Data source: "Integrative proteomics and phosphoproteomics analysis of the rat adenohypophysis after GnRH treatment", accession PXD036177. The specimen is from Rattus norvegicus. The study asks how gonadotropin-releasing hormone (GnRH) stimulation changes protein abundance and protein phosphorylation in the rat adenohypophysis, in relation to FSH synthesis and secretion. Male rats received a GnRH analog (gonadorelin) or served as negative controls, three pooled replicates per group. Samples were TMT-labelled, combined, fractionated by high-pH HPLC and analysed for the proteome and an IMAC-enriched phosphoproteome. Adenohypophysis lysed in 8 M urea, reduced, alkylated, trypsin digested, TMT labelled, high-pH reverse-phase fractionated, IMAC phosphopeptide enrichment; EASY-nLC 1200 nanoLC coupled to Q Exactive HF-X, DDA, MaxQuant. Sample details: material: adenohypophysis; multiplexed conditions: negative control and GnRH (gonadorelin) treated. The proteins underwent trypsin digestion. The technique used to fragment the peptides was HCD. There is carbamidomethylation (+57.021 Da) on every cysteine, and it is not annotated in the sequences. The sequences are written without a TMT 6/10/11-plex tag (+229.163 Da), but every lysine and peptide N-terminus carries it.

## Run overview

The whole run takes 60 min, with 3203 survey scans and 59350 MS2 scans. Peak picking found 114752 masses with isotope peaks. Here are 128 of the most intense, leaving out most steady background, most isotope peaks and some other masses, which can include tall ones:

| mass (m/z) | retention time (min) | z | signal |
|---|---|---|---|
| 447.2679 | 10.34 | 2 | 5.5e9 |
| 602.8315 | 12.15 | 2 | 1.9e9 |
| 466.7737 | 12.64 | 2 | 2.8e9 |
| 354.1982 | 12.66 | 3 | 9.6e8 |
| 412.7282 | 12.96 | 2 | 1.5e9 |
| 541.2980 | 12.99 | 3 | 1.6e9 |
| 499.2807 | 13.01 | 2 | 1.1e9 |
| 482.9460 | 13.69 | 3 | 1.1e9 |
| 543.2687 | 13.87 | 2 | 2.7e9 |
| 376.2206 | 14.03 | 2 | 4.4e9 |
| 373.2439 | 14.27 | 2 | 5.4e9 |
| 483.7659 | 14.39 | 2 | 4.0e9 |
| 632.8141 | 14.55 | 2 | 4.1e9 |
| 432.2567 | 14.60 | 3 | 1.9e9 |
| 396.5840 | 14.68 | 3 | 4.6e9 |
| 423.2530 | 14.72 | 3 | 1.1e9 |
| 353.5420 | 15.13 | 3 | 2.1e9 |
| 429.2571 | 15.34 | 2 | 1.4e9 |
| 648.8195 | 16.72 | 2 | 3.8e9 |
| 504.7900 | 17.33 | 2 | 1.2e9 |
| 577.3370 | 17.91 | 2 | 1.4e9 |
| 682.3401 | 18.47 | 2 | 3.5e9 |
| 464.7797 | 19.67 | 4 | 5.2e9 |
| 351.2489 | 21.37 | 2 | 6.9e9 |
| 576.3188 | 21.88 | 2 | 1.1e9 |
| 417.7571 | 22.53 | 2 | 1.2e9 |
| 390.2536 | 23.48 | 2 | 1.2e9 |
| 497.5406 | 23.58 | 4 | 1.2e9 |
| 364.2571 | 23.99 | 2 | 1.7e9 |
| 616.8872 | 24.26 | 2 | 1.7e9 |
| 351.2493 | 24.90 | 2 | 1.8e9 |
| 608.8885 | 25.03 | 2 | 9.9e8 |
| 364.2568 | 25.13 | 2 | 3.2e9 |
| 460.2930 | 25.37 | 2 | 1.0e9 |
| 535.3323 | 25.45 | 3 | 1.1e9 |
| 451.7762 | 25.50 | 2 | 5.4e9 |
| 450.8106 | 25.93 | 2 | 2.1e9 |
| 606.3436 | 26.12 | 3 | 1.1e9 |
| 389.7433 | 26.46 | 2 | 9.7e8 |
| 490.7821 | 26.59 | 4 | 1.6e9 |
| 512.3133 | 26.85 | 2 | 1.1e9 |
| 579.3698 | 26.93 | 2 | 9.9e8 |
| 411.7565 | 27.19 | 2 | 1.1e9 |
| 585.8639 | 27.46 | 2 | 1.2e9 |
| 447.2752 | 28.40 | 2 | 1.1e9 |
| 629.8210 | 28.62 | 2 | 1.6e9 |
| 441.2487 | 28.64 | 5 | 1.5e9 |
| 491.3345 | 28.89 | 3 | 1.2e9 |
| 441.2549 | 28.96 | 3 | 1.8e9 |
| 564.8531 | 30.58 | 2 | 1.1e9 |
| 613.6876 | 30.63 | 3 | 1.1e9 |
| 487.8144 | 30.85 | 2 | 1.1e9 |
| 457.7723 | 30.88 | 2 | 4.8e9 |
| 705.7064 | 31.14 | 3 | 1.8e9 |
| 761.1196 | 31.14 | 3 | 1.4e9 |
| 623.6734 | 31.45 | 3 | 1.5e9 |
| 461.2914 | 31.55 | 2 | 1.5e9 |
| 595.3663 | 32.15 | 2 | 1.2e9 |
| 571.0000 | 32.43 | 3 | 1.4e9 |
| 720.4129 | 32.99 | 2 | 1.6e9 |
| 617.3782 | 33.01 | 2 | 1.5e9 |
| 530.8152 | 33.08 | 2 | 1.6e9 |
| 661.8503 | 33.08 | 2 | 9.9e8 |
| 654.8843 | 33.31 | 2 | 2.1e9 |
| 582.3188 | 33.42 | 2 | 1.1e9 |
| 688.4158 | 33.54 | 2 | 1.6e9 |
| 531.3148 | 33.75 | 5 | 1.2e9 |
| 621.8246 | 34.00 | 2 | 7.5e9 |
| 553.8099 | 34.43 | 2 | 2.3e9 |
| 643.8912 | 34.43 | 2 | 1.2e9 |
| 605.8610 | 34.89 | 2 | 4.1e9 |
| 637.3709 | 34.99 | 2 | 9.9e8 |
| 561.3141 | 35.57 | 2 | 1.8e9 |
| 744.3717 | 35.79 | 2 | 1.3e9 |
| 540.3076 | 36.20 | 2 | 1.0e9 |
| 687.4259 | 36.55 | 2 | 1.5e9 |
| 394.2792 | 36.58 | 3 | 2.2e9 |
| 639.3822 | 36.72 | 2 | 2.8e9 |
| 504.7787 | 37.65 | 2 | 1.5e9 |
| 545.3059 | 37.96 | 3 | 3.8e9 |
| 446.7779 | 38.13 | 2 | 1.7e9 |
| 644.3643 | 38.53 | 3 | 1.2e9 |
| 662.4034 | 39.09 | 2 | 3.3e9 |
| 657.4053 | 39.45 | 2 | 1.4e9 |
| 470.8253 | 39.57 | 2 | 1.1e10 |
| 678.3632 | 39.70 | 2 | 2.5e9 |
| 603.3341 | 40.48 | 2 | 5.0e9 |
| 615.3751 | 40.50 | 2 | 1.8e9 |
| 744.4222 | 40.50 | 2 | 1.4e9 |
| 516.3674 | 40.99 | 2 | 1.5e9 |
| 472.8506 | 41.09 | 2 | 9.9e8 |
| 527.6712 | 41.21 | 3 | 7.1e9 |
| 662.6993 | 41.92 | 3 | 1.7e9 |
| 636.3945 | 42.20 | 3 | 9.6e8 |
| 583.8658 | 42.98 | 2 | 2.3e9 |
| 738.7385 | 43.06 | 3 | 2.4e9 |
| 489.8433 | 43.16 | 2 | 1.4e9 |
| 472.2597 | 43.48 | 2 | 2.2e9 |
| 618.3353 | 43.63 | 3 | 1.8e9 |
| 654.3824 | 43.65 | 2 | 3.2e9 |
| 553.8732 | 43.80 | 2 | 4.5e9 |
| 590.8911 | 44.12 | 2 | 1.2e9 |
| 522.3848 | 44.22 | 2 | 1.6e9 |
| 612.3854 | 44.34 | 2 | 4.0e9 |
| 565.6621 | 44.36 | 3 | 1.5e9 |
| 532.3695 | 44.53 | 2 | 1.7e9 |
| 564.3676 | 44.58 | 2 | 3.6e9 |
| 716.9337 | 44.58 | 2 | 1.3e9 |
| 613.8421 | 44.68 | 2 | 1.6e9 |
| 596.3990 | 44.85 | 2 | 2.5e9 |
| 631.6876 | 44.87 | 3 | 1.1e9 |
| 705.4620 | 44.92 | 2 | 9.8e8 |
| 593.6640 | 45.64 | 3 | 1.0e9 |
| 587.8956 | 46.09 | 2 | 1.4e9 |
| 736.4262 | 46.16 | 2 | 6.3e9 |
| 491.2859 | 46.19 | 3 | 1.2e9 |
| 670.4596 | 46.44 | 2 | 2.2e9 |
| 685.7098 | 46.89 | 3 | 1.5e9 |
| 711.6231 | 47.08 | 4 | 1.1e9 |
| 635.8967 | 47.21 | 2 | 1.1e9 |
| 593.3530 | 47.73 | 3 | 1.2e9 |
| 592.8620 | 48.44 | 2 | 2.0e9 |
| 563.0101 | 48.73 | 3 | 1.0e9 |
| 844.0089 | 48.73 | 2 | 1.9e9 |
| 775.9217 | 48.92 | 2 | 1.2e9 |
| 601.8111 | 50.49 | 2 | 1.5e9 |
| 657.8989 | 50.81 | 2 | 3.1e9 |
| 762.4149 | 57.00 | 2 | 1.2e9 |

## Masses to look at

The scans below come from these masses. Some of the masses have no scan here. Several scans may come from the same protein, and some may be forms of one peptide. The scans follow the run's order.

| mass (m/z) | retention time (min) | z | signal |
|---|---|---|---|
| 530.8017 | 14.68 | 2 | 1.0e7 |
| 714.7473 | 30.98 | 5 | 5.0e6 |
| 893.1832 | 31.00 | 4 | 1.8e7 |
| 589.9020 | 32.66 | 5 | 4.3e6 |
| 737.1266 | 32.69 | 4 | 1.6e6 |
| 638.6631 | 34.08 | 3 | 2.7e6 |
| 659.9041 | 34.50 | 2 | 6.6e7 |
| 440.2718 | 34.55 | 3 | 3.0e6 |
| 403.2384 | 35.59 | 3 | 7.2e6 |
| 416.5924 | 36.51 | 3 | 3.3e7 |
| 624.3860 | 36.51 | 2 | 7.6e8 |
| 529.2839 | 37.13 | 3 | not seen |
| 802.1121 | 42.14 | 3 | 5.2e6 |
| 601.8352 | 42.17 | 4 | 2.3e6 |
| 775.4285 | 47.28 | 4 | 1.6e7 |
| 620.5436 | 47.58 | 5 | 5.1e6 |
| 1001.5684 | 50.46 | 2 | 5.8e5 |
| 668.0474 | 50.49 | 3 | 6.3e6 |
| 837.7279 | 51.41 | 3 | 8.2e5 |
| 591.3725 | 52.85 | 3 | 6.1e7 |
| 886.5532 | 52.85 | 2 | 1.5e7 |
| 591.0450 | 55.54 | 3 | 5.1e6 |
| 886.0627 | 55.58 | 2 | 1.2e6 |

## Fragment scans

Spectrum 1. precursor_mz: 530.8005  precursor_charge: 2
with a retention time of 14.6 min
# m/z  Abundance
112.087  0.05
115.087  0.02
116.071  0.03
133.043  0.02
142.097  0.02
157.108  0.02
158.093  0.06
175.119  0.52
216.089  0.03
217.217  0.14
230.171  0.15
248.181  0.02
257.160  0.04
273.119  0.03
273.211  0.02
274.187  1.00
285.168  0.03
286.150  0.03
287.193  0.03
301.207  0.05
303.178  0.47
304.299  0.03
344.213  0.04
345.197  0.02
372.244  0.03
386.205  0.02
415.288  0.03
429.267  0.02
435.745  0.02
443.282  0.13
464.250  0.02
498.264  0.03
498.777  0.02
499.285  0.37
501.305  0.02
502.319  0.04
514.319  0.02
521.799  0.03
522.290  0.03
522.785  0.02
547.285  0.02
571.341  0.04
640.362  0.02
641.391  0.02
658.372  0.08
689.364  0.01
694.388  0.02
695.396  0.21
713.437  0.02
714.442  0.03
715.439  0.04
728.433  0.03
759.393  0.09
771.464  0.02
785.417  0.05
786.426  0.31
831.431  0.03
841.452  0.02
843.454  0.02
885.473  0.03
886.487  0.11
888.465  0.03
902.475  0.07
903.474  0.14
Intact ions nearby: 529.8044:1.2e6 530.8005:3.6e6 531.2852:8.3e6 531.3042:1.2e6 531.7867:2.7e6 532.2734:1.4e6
Peak labels:
  175.12 y1
  547.29 y5
  689.36 y7
  301.21 b1
  372.24 b2
  443.28 b3
  514.32 b4
  571.34 b5
  658.37 b6
  771.46 b7
  886.49 b8
  157.11 y1-H2O
  158.09 y1-NH3
  273.12 y2-NH3
  386.21 y3-NH3
  640.36 b6-H2O
  273.21 a1
  415.29 a3
  521.80 precursor-H2O^2+
  522.29 precursor-NH3^2+
  112.09 imm R-NH3
  230.17 cleaved tag
Top candidate: AAAAGSLDR
Certainty: 99%
Source protein: Inner nuclear membrane protein Man1 (Lemd3, A0A8I6GK62)

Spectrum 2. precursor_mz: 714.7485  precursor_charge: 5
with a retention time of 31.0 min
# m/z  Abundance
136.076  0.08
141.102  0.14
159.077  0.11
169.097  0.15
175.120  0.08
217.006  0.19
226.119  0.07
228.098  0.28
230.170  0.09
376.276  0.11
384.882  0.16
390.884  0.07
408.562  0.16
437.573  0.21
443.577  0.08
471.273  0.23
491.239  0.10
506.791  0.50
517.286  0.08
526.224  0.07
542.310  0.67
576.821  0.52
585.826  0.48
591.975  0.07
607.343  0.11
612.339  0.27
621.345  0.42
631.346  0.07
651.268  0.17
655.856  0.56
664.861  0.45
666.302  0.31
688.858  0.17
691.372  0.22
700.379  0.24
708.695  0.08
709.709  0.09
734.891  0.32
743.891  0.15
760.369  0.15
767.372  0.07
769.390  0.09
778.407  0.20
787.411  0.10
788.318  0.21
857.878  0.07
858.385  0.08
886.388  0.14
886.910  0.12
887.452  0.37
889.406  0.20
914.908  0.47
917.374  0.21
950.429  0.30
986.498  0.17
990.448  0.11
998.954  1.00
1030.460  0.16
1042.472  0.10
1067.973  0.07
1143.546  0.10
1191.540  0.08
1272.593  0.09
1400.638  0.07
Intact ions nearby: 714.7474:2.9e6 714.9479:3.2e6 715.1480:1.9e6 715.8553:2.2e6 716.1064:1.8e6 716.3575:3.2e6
Peak labels:
  175.12 y1
  491.24 y4
  651.27 y5
  917.37 y7
  1030.46 y8
  1143.55 y9
  1272.59 y10
  1400.64 y11
  857.88 y15^2+
  886.39 y16^2+
  914.91 y17^2+
  950.43 y18^2+
  998.95 y19^2+
  666.30 y19^3+
  1042.47 y20^2+
  471.27 b8^2+
  506.79 b9^2+
  542.31 b10^2+
  585.83 b11^2+
  621.35 b12^2+
  664.86 b13^2+
  700.38 b14^2+
  743.89 b15^2+
  787.41 b16^2+
  990.45 y19-NH3^2+
  1191.54 y24-H2O^2+
  576.82 b11-H2O^2+
  612.34 b12-H2O^2+
  655.86 b13-H2O^2+
  691.37 b14-H2O^2+
  734.89 b15-H2O^2+
  778.41 b16-H2O^2+
  141.10 internal PA-CO
  159.08 internal AS
  169.10 internal PA
  226.12 internal PAG
  230.17 cleaved tag
  858.39 y15^2+ 13C
Top candidate: RPAASSAAAASASASSPAGGGGEAQELLEHCGVCR
Certainty: 98%
Source protein: Transcription intermediary factor 1-beta (Trim28, O08629)

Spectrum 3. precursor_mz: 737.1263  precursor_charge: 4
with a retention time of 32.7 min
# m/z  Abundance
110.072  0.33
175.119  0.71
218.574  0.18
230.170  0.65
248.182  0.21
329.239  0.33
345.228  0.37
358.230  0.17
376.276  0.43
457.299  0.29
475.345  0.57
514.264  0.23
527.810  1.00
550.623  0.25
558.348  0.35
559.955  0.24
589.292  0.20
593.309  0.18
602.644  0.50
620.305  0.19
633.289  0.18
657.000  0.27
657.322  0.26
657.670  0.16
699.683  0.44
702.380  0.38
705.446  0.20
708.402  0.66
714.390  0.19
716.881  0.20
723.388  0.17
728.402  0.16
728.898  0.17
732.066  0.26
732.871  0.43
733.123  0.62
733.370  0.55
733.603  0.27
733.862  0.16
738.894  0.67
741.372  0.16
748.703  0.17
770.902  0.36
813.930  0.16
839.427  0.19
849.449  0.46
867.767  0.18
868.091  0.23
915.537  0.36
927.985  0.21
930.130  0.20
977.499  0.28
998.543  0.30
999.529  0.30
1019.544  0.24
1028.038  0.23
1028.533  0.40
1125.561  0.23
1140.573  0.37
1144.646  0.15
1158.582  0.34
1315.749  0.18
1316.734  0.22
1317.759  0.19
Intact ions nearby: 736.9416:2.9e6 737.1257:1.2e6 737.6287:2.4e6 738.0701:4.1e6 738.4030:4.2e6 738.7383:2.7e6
Peak labels:
  175.12 y1
  345.23 y3
  589.29 y5
  702.38 y6
  849.45 y7
  977.50 y8
  1140.57 y9
  633.29 b3
  770.90 b9^2+
  514.26 b9^3+
  839.43 b10^2+
  559.96 b10^3+
  602.64 b11^3+
  657.00 b12^3+
  699.68 b13^3+
  748.70 b14^3+
  867.77 b17^3+
  732.87 precursor-NH3^4+
  110.07 imm H
  230.17 cleaved tag
  733.12 precursor-NH3^4+ 13C
  733.37 precursor-NH3^4+ 13C2
Top candidate: DCQLNAHKDHQYQFLEDAVR
Certainty: 99%
Source protein: Transcription intermediary factor 1-beta (Trim28, O08629)
Probably co-isolated: VQTPEVDVK (2+, m/z 736.94): y1 376.28, b2 457.30, y2 475.35, b3 558.35, y6 915.54, b7 998.54, y8 1144.65

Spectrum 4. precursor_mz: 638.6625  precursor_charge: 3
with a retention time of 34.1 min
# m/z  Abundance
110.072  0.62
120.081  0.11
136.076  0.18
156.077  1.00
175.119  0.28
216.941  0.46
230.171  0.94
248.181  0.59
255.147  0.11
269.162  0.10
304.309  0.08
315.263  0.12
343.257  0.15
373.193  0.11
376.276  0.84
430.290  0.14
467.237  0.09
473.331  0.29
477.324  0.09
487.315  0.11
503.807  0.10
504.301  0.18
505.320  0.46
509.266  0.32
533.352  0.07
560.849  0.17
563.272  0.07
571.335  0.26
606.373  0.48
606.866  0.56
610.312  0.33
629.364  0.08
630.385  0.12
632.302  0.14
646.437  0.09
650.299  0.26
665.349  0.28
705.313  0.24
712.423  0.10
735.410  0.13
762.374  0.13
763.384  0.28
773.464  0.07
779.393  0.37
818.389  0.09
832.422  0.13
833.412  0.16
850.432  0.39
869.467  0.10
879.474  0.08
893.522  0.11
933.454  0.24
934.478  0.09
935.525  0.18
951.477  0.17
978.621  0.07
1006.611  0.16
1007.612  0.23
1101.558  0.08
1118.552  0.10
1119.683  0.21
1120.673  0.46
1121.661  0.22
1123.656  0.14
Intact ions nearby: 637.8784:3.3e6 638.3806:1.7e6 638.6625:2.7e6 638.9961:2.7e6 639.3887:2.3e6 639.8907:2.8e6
Peak labels:
  376.28 y1
  505.32 y2
  665.35 y3
  779.39 y4
  563.27 b3
  650.30 b4
  763.38 b5
  850.43 b6
  951.48 b7
  487.32 y2-H2O
  762.37 y4-NH3
  833.41 y5-NH3
  632.30 b4-H2O
  832.42 b6-H2O
  933.45 b7-H2O
  230.17 cleaved tag
Top candidate: M(+15.99)DASLSTLANCEK
Certainty: 99%
Source protein: Dynein axonemal light chain 1 (Dnal1, A0A096MJZ0)

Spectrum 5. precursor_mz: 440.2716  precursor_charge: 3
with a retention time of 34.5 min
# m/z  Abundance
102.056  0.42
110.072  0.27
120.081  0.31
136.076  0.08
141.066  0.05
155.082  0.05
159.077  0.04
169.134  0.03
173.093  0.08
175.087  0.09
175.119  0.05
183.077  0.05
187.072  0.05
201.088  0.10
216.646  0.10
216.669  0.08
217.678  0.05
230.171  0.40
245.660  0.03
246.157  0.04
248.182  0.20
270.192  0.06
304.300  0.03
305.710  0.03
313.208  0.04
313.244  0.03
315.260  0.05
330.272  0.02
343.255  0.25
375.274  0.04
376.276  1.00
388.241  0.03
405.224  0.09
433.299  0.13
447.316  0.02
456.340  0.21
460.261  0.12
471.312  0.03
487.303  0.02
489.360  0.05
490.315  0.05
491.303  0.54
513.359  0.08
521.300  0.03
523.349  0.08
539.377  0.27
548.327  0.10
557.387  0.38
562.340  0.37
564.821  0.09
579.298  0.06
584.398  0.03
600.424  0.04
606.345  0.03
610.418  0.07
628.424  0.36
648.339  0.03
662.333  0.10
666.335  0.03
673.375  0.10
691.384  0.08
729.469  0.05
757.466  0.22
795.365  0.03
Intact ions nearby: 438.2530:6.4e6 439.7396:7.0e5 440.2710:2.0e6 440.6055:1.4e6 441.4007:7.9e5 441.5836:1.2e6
Peak labels:
  376.28 y1
  491.30 y2
  246.16 y2^2+
  562.34 y3
  691.38 y4
  343.26 b1
  456.34 b2
  557.39 b3
  628.42 b4
  757.47 b5
  673.38 y4-H2O
  539.38 b3-H2O
  610.42 b4-H2O
  315.26 a1
  729.47 a5
  155.08 internal TA-H2O
  159.08 internal AD-CO
  173.09 internal TA
  183.08 internal AE-H2O
  187.07 internal AD
  201.09 internal AE
  102.06 imm E
  230.17 cleaved tag
Top candidate: LLTAEADK
Certainty: 99%
Source protein: Pleiotropic regulator 1 (Plrg1, Q9WUC8)

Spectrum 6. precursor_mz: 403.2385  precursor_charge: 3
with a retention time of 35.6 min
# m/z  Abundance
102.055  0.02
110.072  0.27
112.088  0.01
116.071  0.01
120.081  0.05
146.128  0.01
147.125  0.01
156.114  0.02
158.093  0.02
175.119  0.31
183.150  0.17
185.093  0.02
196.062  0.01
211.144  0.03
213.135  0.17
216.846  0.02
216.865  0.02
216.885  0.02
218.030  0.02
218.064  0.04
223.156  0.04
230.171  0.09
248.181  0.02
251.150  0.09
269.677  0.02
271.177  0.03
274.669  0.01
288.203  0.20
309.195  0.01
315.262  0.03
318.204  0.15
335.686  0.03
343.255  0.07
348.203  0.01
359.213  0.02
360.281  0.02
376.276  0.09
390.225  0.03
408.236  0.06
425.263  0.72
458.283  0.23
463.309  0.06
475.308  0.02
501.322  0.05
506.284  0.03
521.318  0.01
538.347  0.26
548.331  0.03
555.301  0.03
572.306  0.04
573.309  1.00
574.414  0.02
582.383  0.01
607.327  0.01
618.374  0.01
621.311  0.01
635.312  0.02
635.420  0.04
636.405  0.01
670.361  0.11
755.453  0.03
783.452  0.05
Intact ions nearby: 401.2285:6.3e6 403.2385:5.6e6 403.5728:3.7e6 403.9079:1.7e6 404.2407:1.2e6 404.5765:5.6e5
Peak labels:
  175.12 y1
  288.20 y2
  425.26 y3
  213.14 y3^2+
  538.35 y4
  269.68 y4^2+
  318.20 y5^2+
  343.26 b1
  458.28 b2
  573.31 b3
  670.36 b4
  783.45 b5
  158.09 y1-NH3
  271.18 y2-NH3
  408.24 y3-NH3
  521.32 y4-NH3
  618.37 y5-NH3
  555.30 b3-H2O
  315.26 a1
  755.45 a5
  183.15 internal PL-CO
  211.14 internal PL
  223.16 internal LH-CO
  251.15 internal LH
  348.20 internal PLH
  110.07 imm H
  112.09 imm R-NH3
  230.17 cleaved tag
Top candidate: LDDPLHLR
Certainty: 99%
Source protein: Huntingtin-interacting protein 1-related protein (Hip1r, Q99PW9)

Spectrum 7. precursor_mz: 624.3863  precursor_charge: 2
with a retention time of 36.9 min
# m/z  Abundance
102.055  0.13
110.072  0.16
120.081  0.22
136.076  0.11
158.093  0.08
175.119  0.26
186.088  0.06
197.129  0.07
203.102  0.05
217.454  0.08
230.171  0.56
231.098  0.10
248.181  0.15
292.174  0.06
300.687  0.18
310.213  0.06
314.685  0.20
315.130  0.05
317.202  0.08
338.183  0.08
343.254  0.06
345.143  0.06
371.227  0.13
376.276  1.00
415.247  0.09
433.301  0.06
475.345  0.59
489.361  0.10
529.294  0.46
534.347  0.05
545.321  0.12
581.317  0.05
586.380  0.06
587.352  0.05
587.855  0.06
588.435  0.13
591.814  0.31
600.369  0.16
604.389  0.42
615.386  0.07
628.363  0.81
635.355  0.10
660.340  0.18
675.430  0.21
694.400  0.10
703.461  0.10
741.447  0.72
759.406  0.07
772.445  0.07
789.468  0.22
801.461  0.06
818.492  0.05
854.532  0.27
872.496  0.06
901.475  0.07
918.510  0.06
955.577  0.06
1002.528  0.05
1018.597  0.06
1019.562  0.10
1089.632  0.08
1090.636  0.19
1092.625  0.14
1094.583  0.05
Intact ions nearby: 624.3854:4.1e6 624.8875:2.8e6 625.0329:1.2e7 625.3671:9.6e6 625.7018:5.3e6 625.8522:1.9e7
Peak labels:
  376.28 y1
  489.36 y2
  588.44 y3
  703.46 y4
  818.49 y5
  317.20 b1
  545.32 b3
  660.34 b4
  759.41 b5
  872.50 b6
  801.46 y5-NH3
  615.39 precursor-H2O^2+
  230.17 cleaved tag
Top candidate: SIDDVIK
Certainty: 95%
Source protein: Aldehyde dehydrogenase 1A1 (Aldh1a1, P51647)

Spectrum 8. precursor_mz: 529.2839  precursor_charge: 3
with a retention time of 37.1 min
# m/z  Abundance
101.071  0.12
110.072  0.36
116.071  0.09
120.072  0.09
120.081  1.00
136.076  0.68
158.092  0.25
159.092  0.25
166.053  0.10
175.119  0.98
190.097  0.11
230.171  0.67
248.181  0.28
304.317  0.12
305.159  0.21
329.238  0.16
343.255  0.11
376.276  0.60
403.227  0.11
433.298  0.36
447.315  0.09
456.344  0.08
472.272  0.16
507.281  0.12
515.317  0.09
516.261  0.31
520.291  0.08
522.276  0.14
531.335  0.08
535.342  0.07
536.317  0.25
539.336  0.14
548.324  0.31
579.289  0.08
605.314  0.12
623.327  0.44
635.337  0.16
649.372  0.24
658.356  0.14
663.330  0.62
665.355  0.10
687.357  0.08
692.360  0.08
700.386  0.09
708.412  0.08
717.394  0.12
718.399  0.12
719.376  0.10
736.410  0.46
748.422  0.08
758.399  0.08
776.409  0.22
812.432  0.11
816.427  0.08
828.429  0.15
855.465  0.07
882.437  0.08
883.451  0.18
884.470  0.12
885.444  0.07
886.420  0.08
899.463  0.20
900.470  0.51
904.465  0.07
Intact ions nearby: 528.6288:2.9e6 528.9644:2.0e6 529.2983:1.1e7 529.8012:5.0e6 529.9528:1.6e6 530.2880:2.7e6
Peak labels:
  175.12 y1
  403.23 y3
  687.36 y5
  758.40 y6
  329.24 b1
  515.32 b2
  700.39 b4
  158.09 y1-NH3
  522.28 y4-H2O
  101.07 imm Q
  110.07 imm H
  120.08 imm F
  159.09 imm W
  230.17 cleaved tag
Top candidate: VWQGQAFHLDR
Certainty: 50%
Source protein: Inner nuclear membrane protein Man1 (Lemd3, A0A8I6GK62), if the peptide is right

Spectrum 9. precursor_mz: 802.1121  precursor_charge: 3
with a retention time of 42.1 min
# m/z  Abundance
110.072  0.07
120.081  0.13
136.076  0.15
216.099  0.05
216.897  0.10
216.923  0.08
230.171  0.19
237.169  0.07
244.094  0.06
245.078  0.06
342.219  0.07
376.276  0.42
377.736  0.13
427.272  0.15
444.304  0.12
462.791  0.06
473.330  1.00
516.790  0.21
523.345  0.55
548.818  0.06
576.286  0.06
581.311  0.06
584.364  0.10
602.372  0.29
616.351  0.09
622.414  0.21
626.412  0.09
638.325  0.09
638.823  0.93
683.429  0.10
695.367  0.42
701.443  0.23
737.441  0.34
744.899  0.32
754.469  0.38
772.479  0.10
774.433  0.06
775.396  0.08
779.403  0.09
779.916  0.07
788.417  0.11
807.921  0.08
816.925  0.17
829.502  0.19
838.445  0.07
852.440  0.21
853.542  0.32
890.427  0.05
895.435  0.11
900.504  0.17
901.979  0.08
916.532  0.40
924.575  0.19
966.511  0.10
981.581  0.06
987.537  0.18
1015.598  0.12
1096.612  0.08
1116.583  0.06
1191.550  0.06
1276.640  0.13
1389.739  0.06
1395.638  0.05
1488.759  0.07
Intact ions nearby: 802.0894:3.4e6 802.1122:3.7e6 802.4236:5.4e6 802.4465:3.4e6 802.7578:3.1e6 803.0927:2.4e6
Peak labels:
  376.28 y1
  473.33 y2
  237.17 y2^2+
  602.37 y3
  701.44 y4
  772.48 y5
  829.50 y6
  916.53 y7
  1015.60 y8
  516.79 b7^2+
  581.31 b8^2+
  1276.64 b9
  638.82 b9^2+
  1389.74 b10
  695.37 b10^2+
  744.90 b11^2+
  788.42 b12^2+
  816.93 b13^2+
  852.44 b14^2+
  901.98 b15^2+
  966.51 b16^2+
  584.36 y3-H2O
  683.43 y4-H2O
  342.22 y4-H2O^2+
  754.47 y5-H2O
  377.74 y5-H2O^2+
  779.40 b12-H2O^2+
  807.92 b13-H2O^2+
  216.10 internal SGA
  245.08 internal DE
  120.08 imm F
  230.17 cleaved tag
Top candidate: RVTFPSDEDIVSGAVEPK
Certainty: 99%
Source protein: Protein phosphatase 1 regulatory subunit 37 (Ppp1r37, B2RYF1)

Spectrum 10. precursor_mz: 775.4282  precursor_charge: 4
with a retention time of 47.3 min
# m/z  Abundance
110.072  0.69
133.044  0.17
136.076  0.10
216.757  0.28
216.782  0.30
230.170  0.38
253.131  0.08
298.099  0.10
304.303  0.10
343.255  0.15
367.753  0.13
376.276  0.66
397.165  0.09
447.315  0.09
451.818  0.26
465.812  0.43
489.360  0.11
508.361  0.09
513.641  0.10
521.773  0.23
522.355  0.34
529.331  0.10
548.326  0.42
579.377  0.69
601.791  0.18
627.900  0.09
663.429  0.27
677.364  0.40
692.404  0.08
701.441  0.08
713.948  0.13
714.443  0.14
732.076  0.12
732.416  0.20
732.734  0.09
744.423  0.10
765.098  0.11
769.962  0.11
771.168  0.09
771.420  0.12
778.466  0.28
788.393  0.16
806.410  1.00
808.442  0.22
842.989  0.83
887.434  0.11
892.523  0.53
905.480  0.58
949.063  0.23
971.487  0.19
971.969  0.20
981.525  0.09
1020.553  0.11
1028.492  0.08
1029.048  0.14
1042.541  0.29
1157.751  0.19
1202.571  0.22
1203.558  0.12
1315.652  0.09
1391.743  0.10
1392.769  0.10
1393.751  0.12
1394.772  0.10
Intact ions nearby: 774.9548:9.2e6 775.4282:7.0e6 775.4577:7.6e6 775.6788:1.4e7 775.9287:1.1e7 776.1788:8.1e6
Peak labels:
  376.28 y1
  548.33 y3
  677.36 y4
  806.41 y5
  905.48 y6
  1042.54 y7
  521.77 y7^2+
  1202.57 y8
  601.79 y8^2+
  1315.65 y9
  887.43 y13^2+
  971.49 y15^2+
  1028.49 y16^2+
  367.75 b2^2+
  465.81 b4^2+
  522.36 b5^2+
  1157.75 b6
  579.38 b6^2+
  627.90 b7^2+
  663.43 b8^2+
  713.95 b9^2+
  778.47 b10^2+
  842.99 b11^2+
  892.52 b12^2+
  949.06 b13^2+
  732.08 b15^3+
  765.10 b16^3+
  788.39 y5-H2O
  769.96 b10-NH3^2+
  771.17 precursor-NH3^4+
  298.10 internal CH
  397.17 internal CHV
  110.07 imm H
  133.04 imm C(cam)
  230.17 cleaved tag
  714.44 b9^2+ 13C
  732.42 b15^3+ 13C
  771.42 precursor-NH3^4+ 13C
Top candidate: KFPVLNPATEEVICHVEEGDK
Certainty: 50%
Other possibilities: KFPVINPATEEVICHVEEGDK (50%)
Source protein: Aldehyde dehydrogenase 1A1 (Aldh1a1, P51647) (or a close relative)

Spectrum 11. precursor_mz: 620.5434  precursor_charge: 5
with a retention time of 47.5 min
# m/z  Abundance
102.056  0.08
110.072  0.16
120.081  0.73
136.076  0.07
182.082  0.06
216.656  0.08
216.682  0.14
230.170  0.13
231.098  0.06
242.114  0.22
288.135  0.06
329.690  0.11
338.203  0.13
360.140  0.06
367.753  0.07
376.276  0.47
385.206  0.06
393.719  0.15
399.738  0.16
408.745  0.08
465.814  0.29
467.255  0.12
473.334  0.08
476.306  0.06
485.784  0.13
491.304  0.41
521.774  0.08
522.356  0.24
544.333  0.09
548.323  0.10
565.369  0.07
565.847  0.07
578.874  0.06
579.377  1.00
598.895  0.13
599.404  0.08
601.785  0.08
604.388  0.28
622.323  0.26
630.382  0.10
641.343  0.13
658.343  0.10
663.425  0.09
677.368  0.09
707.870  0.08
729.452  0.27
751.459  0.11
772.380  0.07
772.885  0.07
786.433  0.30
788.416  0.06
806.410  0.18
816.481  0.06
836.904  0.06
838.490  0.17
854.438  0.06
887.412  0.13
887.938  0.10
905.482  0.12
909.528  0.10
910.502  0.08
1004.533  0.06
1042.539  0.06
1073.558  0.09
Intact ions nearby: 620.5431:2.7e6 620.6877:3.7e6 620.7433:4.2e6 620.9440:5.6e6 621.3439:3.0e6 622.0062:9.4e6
Peak labels:
  376.28 y1
  491.30 y2
  548.32 y3
  677.37 y4
  806.41 y5
  905.48 y6
  1042.54 y7
  521.77 y7^2+
  601.79 y8^2+
  707.87 y10^2+
  772.38 y11^2+
  836.90 y12^2+
  367.75 b2^2+
  465.81 b4^2+
  522.36 b5^2+
  579.38 b6^2+
  663.43 b8^2+
  231.10 internal TE
  360.14 internal TEE
  102.06 imm E
  110.07 imm H
  120.08 imm F
  230.17 cleaved tag
  772.89 y11^2+ 13C
Top candidate: KFPVLNPATEEVICHVEEGDK
Certainty: 50%
Other possibilities: KFPVINPATEEVICHVEEGDK (50%)
Source protein: Aldehyde dehydrogenase 1A1 (Aldh1a1, P51647) (or a close relative)

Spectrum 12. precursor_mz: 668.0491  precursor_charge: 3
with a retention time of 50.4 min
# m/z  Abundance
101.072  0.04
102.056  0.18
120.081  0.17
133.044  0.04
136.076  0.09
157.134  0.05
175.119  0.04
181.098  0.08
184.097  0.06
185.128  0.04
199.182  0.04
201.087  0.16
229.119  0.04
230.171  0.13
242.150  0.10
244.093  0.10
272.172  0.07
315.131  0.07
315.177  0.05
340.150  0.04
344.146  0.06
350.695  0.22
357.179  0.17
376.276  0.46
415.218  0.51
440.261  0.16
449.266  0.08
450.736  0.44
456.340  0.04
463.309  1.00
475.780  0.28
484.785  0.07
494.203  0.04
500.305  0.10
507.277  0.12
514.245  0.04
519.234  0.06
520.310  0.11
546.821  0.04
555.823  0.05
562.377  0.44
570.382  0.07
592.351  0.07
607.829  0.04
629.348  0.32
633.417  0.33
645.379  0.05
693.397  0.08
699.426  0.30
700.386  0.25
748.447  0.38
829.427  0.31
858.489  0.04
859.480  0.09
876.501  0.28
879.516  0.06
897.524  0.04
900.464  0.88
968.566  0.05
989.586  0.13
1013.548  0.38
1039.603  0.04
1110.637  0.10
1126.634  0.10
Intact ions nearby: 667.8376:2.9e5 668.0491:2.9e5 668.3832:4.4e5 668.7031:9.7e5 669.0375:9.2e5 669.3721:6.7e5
Peak labels:
  376.28 y1
  463.31 y2
  562.38 y3
  633.42 y4
  748.45 y5
  876.50 y6
  989.59 y7
  500.31 b4
  629.35 b5
  700.39 b6
  829.43 b7
  900.46 b8
  1013.55 b9
  1126.63 b10
  859.48 y6-NH3
  157.13 internal AI-CO
  185.13 internal AI
  201.09 internal AE
  242.15 internal LQ
  244.09 internal QD
  315.13 internal QDA
  357.18 internal LQD
  101.07 imm Q
  102.06 imm E
  230.17 cleaved tag
Top candidate: GAAAEAEAILQDAVSK
Certainty: 99%
Source protein: Huntingtin-interacting protein 1-related protein (Hip1r, Q99PW9)

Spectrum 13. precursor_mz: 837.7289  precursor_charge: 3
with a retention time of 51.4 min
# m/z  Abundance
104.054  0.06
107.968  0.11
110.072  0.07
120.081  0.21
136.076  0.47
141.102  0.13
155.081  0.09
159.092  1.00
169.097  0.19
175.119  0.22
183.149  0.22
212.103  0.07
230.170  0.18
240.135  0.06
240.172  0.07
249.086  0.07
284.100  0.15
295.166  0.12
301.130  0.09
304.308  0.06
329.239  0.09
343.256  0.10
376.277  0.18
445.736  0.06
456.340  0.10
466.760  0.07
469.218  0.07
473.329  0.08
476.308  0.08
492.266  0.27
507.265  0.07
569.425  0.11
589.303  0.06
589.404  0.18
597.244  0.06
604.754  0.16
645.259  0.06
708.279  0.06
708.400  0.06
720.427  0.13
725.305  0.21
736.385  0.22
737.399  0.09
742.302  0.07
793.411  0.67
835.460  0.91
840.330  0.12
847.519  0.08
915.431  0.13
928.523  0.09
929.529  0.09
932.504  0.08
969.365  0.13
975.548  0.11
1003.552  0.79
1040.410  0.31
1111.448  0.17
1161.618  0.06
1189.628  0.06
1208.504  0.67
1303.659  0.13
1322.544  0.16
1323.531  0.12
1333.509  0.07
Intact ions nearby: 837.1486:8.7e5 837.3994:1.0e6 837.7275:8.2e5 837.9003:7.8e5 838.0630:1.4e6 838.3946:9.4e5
Peak labels:
  175.12 y1
  597.24 y4
  725.31 y5
  840.33 y6
  969.37 y7
  1040.41 y8
  1111.45 y9
  1208.50 y10
  604.75 y10^2+
  1322.54 y11
  329.24 b1
  476.31 b2
  720.43 b4
  835.46 b5
  932.50 b6
  1003.55 b7
  1189.63 b8
  1303.66 b9
  708.28 y5-NH3
  975.55 a7
  141.10 internal PA-CO
  169.10 internal PA
  212.10 internal NP
  240.14 internal PAA
  301.13 internal WN
  469.22 internal PAWN
  104.05 imm M
  120.08 imm F
  159.09 imm W
  230.17 cleaved tag
Top candidate: VFLMDPAWNPAAEDQCFDR
Certainty: 99%
Source protein: Helicase-like transcription factor (Hltf, A0A8I6AF43)

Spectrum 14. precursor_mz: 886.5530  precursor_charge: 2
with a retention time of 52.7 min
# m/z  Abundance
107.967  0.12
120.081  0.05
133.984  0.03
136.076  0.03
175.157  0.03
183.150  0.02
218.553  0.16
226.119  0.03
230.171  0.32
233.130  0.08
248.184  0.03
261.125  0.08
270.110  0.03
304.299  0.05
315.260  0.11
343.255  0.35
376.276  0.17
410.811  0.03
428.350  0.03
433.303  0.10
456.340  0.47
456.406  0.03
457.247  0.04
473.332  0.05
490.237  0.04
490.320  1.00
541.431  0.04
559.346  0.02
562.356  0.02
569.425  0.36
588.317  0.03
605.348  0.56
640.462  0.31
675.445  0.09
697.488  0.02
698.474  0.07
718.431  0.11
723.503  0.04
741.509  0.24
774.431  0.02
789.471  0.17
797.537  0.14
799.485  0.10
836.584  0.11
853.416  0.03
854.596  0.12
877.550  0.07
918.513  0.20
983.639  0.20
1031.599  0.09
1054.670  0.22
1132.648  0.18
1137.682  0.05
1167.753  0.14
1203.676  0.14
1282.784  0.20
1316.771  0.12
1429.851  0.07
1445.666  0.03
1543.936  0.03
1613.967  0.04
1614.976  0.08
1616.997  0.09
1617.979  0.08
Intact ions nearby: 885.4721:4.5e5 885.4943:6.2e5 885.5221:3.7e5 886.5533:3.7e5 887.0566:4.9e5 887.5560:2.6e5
Peak labels:
  376.28 y1
  433.30 y2
  490.32 y3
  605.35 y4
  718.43 y5
  789.47 y6
  918.51 y7
  1031.60 y8
  1132.65 y9
  1203.68 y10
  1316.77 y11
  1429.85 y12
  343.26 b1
  456.34 b2
  569.43 b3
  640.46 b4
  741.51 b5
  854.60 b6
  983.64 b7
  1054.67 b8
  1167.75 b9
  1282.78 b10
  588.32 y4-NH3
  723.50 b5-H2O
  836.58 b6-H2O
  315.26 a1
  428.35 a2
  541.43 a3
  877.55 precursor-H2O^2+
  230.17 cleaved tag
Top candidate: LLLATIEAIN(+0.98)GGK
Certainty: 99%
Source protein: Aldehyde dehydrogenase 1A1 (Aldh1a1, P51647)

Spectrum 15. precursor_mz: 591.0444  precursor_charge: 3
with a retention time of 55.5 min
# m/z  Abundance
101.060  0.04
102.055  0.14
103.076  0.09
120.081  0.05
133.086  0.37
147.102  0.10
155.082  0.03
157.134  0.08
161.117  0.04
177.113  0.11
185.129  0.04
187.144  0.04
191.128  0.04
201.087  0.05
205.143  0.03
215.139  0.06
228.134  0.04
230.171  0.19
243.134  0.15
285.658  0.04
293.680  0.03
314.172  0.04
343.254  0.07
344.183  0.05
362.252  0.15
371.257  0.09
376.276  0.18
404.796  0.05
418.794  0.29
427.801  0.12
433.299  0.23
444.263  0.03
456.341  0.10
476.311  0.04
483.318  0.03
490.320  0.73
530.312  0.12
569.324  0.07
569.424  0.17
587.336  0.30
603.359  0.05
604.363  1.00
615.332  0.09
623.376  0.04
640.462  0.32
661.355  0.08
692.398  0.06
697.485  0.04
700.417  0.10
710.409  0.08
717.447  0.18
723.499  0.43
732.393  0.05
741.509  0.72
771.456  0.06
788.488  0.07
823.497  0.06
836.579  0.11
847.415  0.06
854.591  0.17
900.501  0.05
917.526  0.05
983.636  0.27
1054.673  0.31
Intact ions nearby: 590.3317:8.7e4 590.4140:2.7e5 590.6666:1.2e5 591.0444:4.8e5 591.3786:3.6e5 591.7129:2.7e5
Against scan 14, this peptide measures about 0.98 Da lighter. Recurring here: that scan's b4, b5, b6, b7, b8, y1, y2 and y3. Moved by the same mass: that scan's y4 to 604.36, y5 to 717.45, y6 to 788.49, y7 to 917.53.
Peak labels:
  376.28 y1
  433.30 y2
  490.32 y3
  604.36 y4
  717.45 y5
  788.49 y6
  917.53 y7
  343.25 b1
  456.34 b2
  569.42 b3
  640.46 b4
  741.51 b5
  854.59 b6
  983.64 b7
  1054.67 b8
  587.34 y4-NH3
  700.42 y5-NH3
  771.46 y6-NH3
  900.50 y7-NH3
  723.50 b5-H2O
  836.58 b6-H2O
  157.13 internal LA-CO
  185.13 internal LA
  187.14 internal TI-CO
  201.09 internal EA
  215.14 internal TI
  228.13 internal IN
  243.13 internal IE
  314.17 internal IEA
  344.18 internal TIE
  102.06 imm E
  230.17 cleaved tag
Top candidate: LLLATIEAINGGK
Certainty: 99%
Source protein: Aldehyde dehydrogenase 1A1 (Aldh1a1, P51647)

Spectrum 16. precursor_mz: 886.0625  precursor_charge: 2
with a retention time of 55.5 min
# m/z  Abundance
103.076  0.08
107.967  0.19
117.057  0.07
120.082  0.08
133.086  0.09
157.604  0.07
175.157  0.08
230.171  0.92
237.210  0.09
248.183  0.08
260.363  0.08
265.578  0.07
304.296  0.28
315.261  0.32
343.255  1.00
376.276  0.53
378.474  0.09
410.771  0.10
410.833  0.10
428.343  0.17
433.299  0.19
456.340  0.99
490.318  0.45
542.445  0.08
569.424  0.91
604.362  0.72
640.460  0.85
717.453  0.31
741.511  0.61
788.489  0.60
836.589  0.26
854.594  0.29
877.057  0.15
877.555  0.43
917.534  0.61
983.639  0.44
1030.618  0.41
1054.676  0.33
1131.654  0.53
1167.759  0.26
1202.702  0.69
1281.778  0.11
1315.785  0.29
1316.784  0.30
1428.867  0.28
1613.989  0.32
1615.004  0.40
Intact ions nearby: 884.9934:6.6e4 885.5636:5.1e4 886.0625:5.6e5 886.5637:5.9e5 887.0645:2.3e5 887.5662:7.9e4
Same neutral mass as scan 15, in a different charge state and at about the same time. Shared peaks include that scan's b8, y1, y2, y3, y4, y5, y6 and y7.
Peak labels:
  376.28 y1
  433.30 y2
  490.32 y3
  604.36 y4
  717.45 y5
  788.49 y6
  917.53 y7
  1030.62 y8
  1131.65 y9
  1202.70 y10
  1315.79 y11
  1428.87 y12
  343.26 b1
  456.34 b2
  569.42 b3
  640.46 b4
  741.51 b5
  854.59 b6
  983.64 b7
  1054.68 b8
  1167.76 b9
  836.59 b6-H2O
  315.26 a1
  428.34 a2
  877.06 precursor-H2O^2+
  877.56 precursor-NH3^2+
  230.17 cleaved tag
  1316.78 y11 13C
Top candidate: LLLATIEAINGGK
Certainty: 99%
Source protein: Aldehyde dehydrogenase 1A1 (Aldh1a1, P51647)

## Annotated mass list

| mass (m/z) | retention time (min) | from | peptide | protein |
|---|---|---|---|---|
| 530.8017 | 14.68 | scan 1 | AAAAGSLDR | Lemd3 |
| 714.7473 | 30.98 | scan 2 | RPAASSAAAASASASSPAGGGGEAQELLEHCGVCR | Trim28 |
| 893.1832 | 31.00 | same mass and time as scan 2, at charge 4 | RPAASSAAAASASASSPAGGGGEAQELLEHCGVCR | Trim28 |
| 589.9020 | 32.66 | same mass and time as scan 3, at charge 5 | DCQLNAHKDHQYQFLEDAVR | Trim28 |
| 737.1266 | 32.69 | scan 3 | DCQLNAHKDHQYQFLEDAVR | Trim28 |
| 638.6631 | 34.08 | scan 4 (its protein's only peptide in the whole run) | M(+15.99)DASLSTLANCEK | Dnal1 (rests on one peptide) |
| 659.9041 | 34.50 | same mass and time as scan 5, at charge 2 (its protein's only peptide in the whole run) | LLTAEADK | Plrg1 (rests on one peptide) |
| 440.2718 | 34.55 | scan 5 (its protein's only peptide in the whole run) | LLTAEADK | Plrg1 (rests on one peptide) |
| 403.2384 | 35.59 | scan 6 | LDDPLHLR | Hip1r |
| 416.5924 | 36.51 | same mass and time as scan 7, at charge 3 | SIDDVIK | Aldh1a1 |
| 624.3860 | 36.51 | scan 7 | SIDDVIK | Aldh1a1 |
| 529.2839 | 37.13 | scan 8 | VWQGQAFHLDR (only a guess) | Lemd3, if the peptide is right |
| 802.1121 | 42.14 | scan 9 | RVTFPSDEDIVSGAVEPK | Ppp1r37 |
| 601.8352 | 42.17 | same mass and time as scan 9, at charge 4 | RVTFPSDEDIVSGAVEPK | Ppp1r37 |
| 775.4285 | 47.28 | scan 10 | KFPVLNPATEEVICHVEEGDK (I or L uncertain) | Aldh1a1 (or a close relative) |
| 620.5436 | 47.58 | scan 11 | KFPVLNPATEEVICHVEEGDK (I or L uncertain) | Aldh1a1 (or a close relative) |
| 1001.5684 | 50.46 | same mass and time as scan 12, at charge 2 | GAAAEAEAILQDAVSK | Hip1r |
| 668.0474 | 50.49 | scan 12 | GAAAEAEAILQDAVSK | Hip1r |
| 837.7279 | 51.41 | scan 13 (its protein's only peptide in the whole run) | VFLMDPAWNPAAEDQCFDR | Hltf (rests on one peptide) |
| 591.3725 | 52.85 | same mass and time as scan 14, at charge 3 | LLLATIEAIN(+0.98)GGK | Aldh1a1 |
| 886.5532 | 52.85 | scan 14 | LLLATIEAIN(+0.98)GGK | Aldh1a1 |
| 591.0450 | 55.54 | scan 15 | LLLATIEAINGGK | Aldh1a1 |
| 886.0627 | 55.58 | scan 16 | LLLATIEAINGGK | Aldh1a1 |

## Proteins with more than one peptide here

- Scans 2 and 3: 2 peptides of Transcription intermediary factor 1-beta (Trim28, O08629). These scans cover residues 37-71 and 233-252 of its 835 residues.
- Scans 6 and 12: 2 peptides of Huntingtin-interacting protein 1-related protein (Hip1r, Q99PW9). These scans cover residues 637-660 of its 1079 residues.
- Scans 7, 10, 11, 14, 15 and 16: 3 peptides of Aldehyde dehydrogenase 1A1 (Aldh1a1, P51647). These scans cover residues 37-57, 101-113 and 413-419 of its 501 residues. 1 of the peptides could also come from a close relative.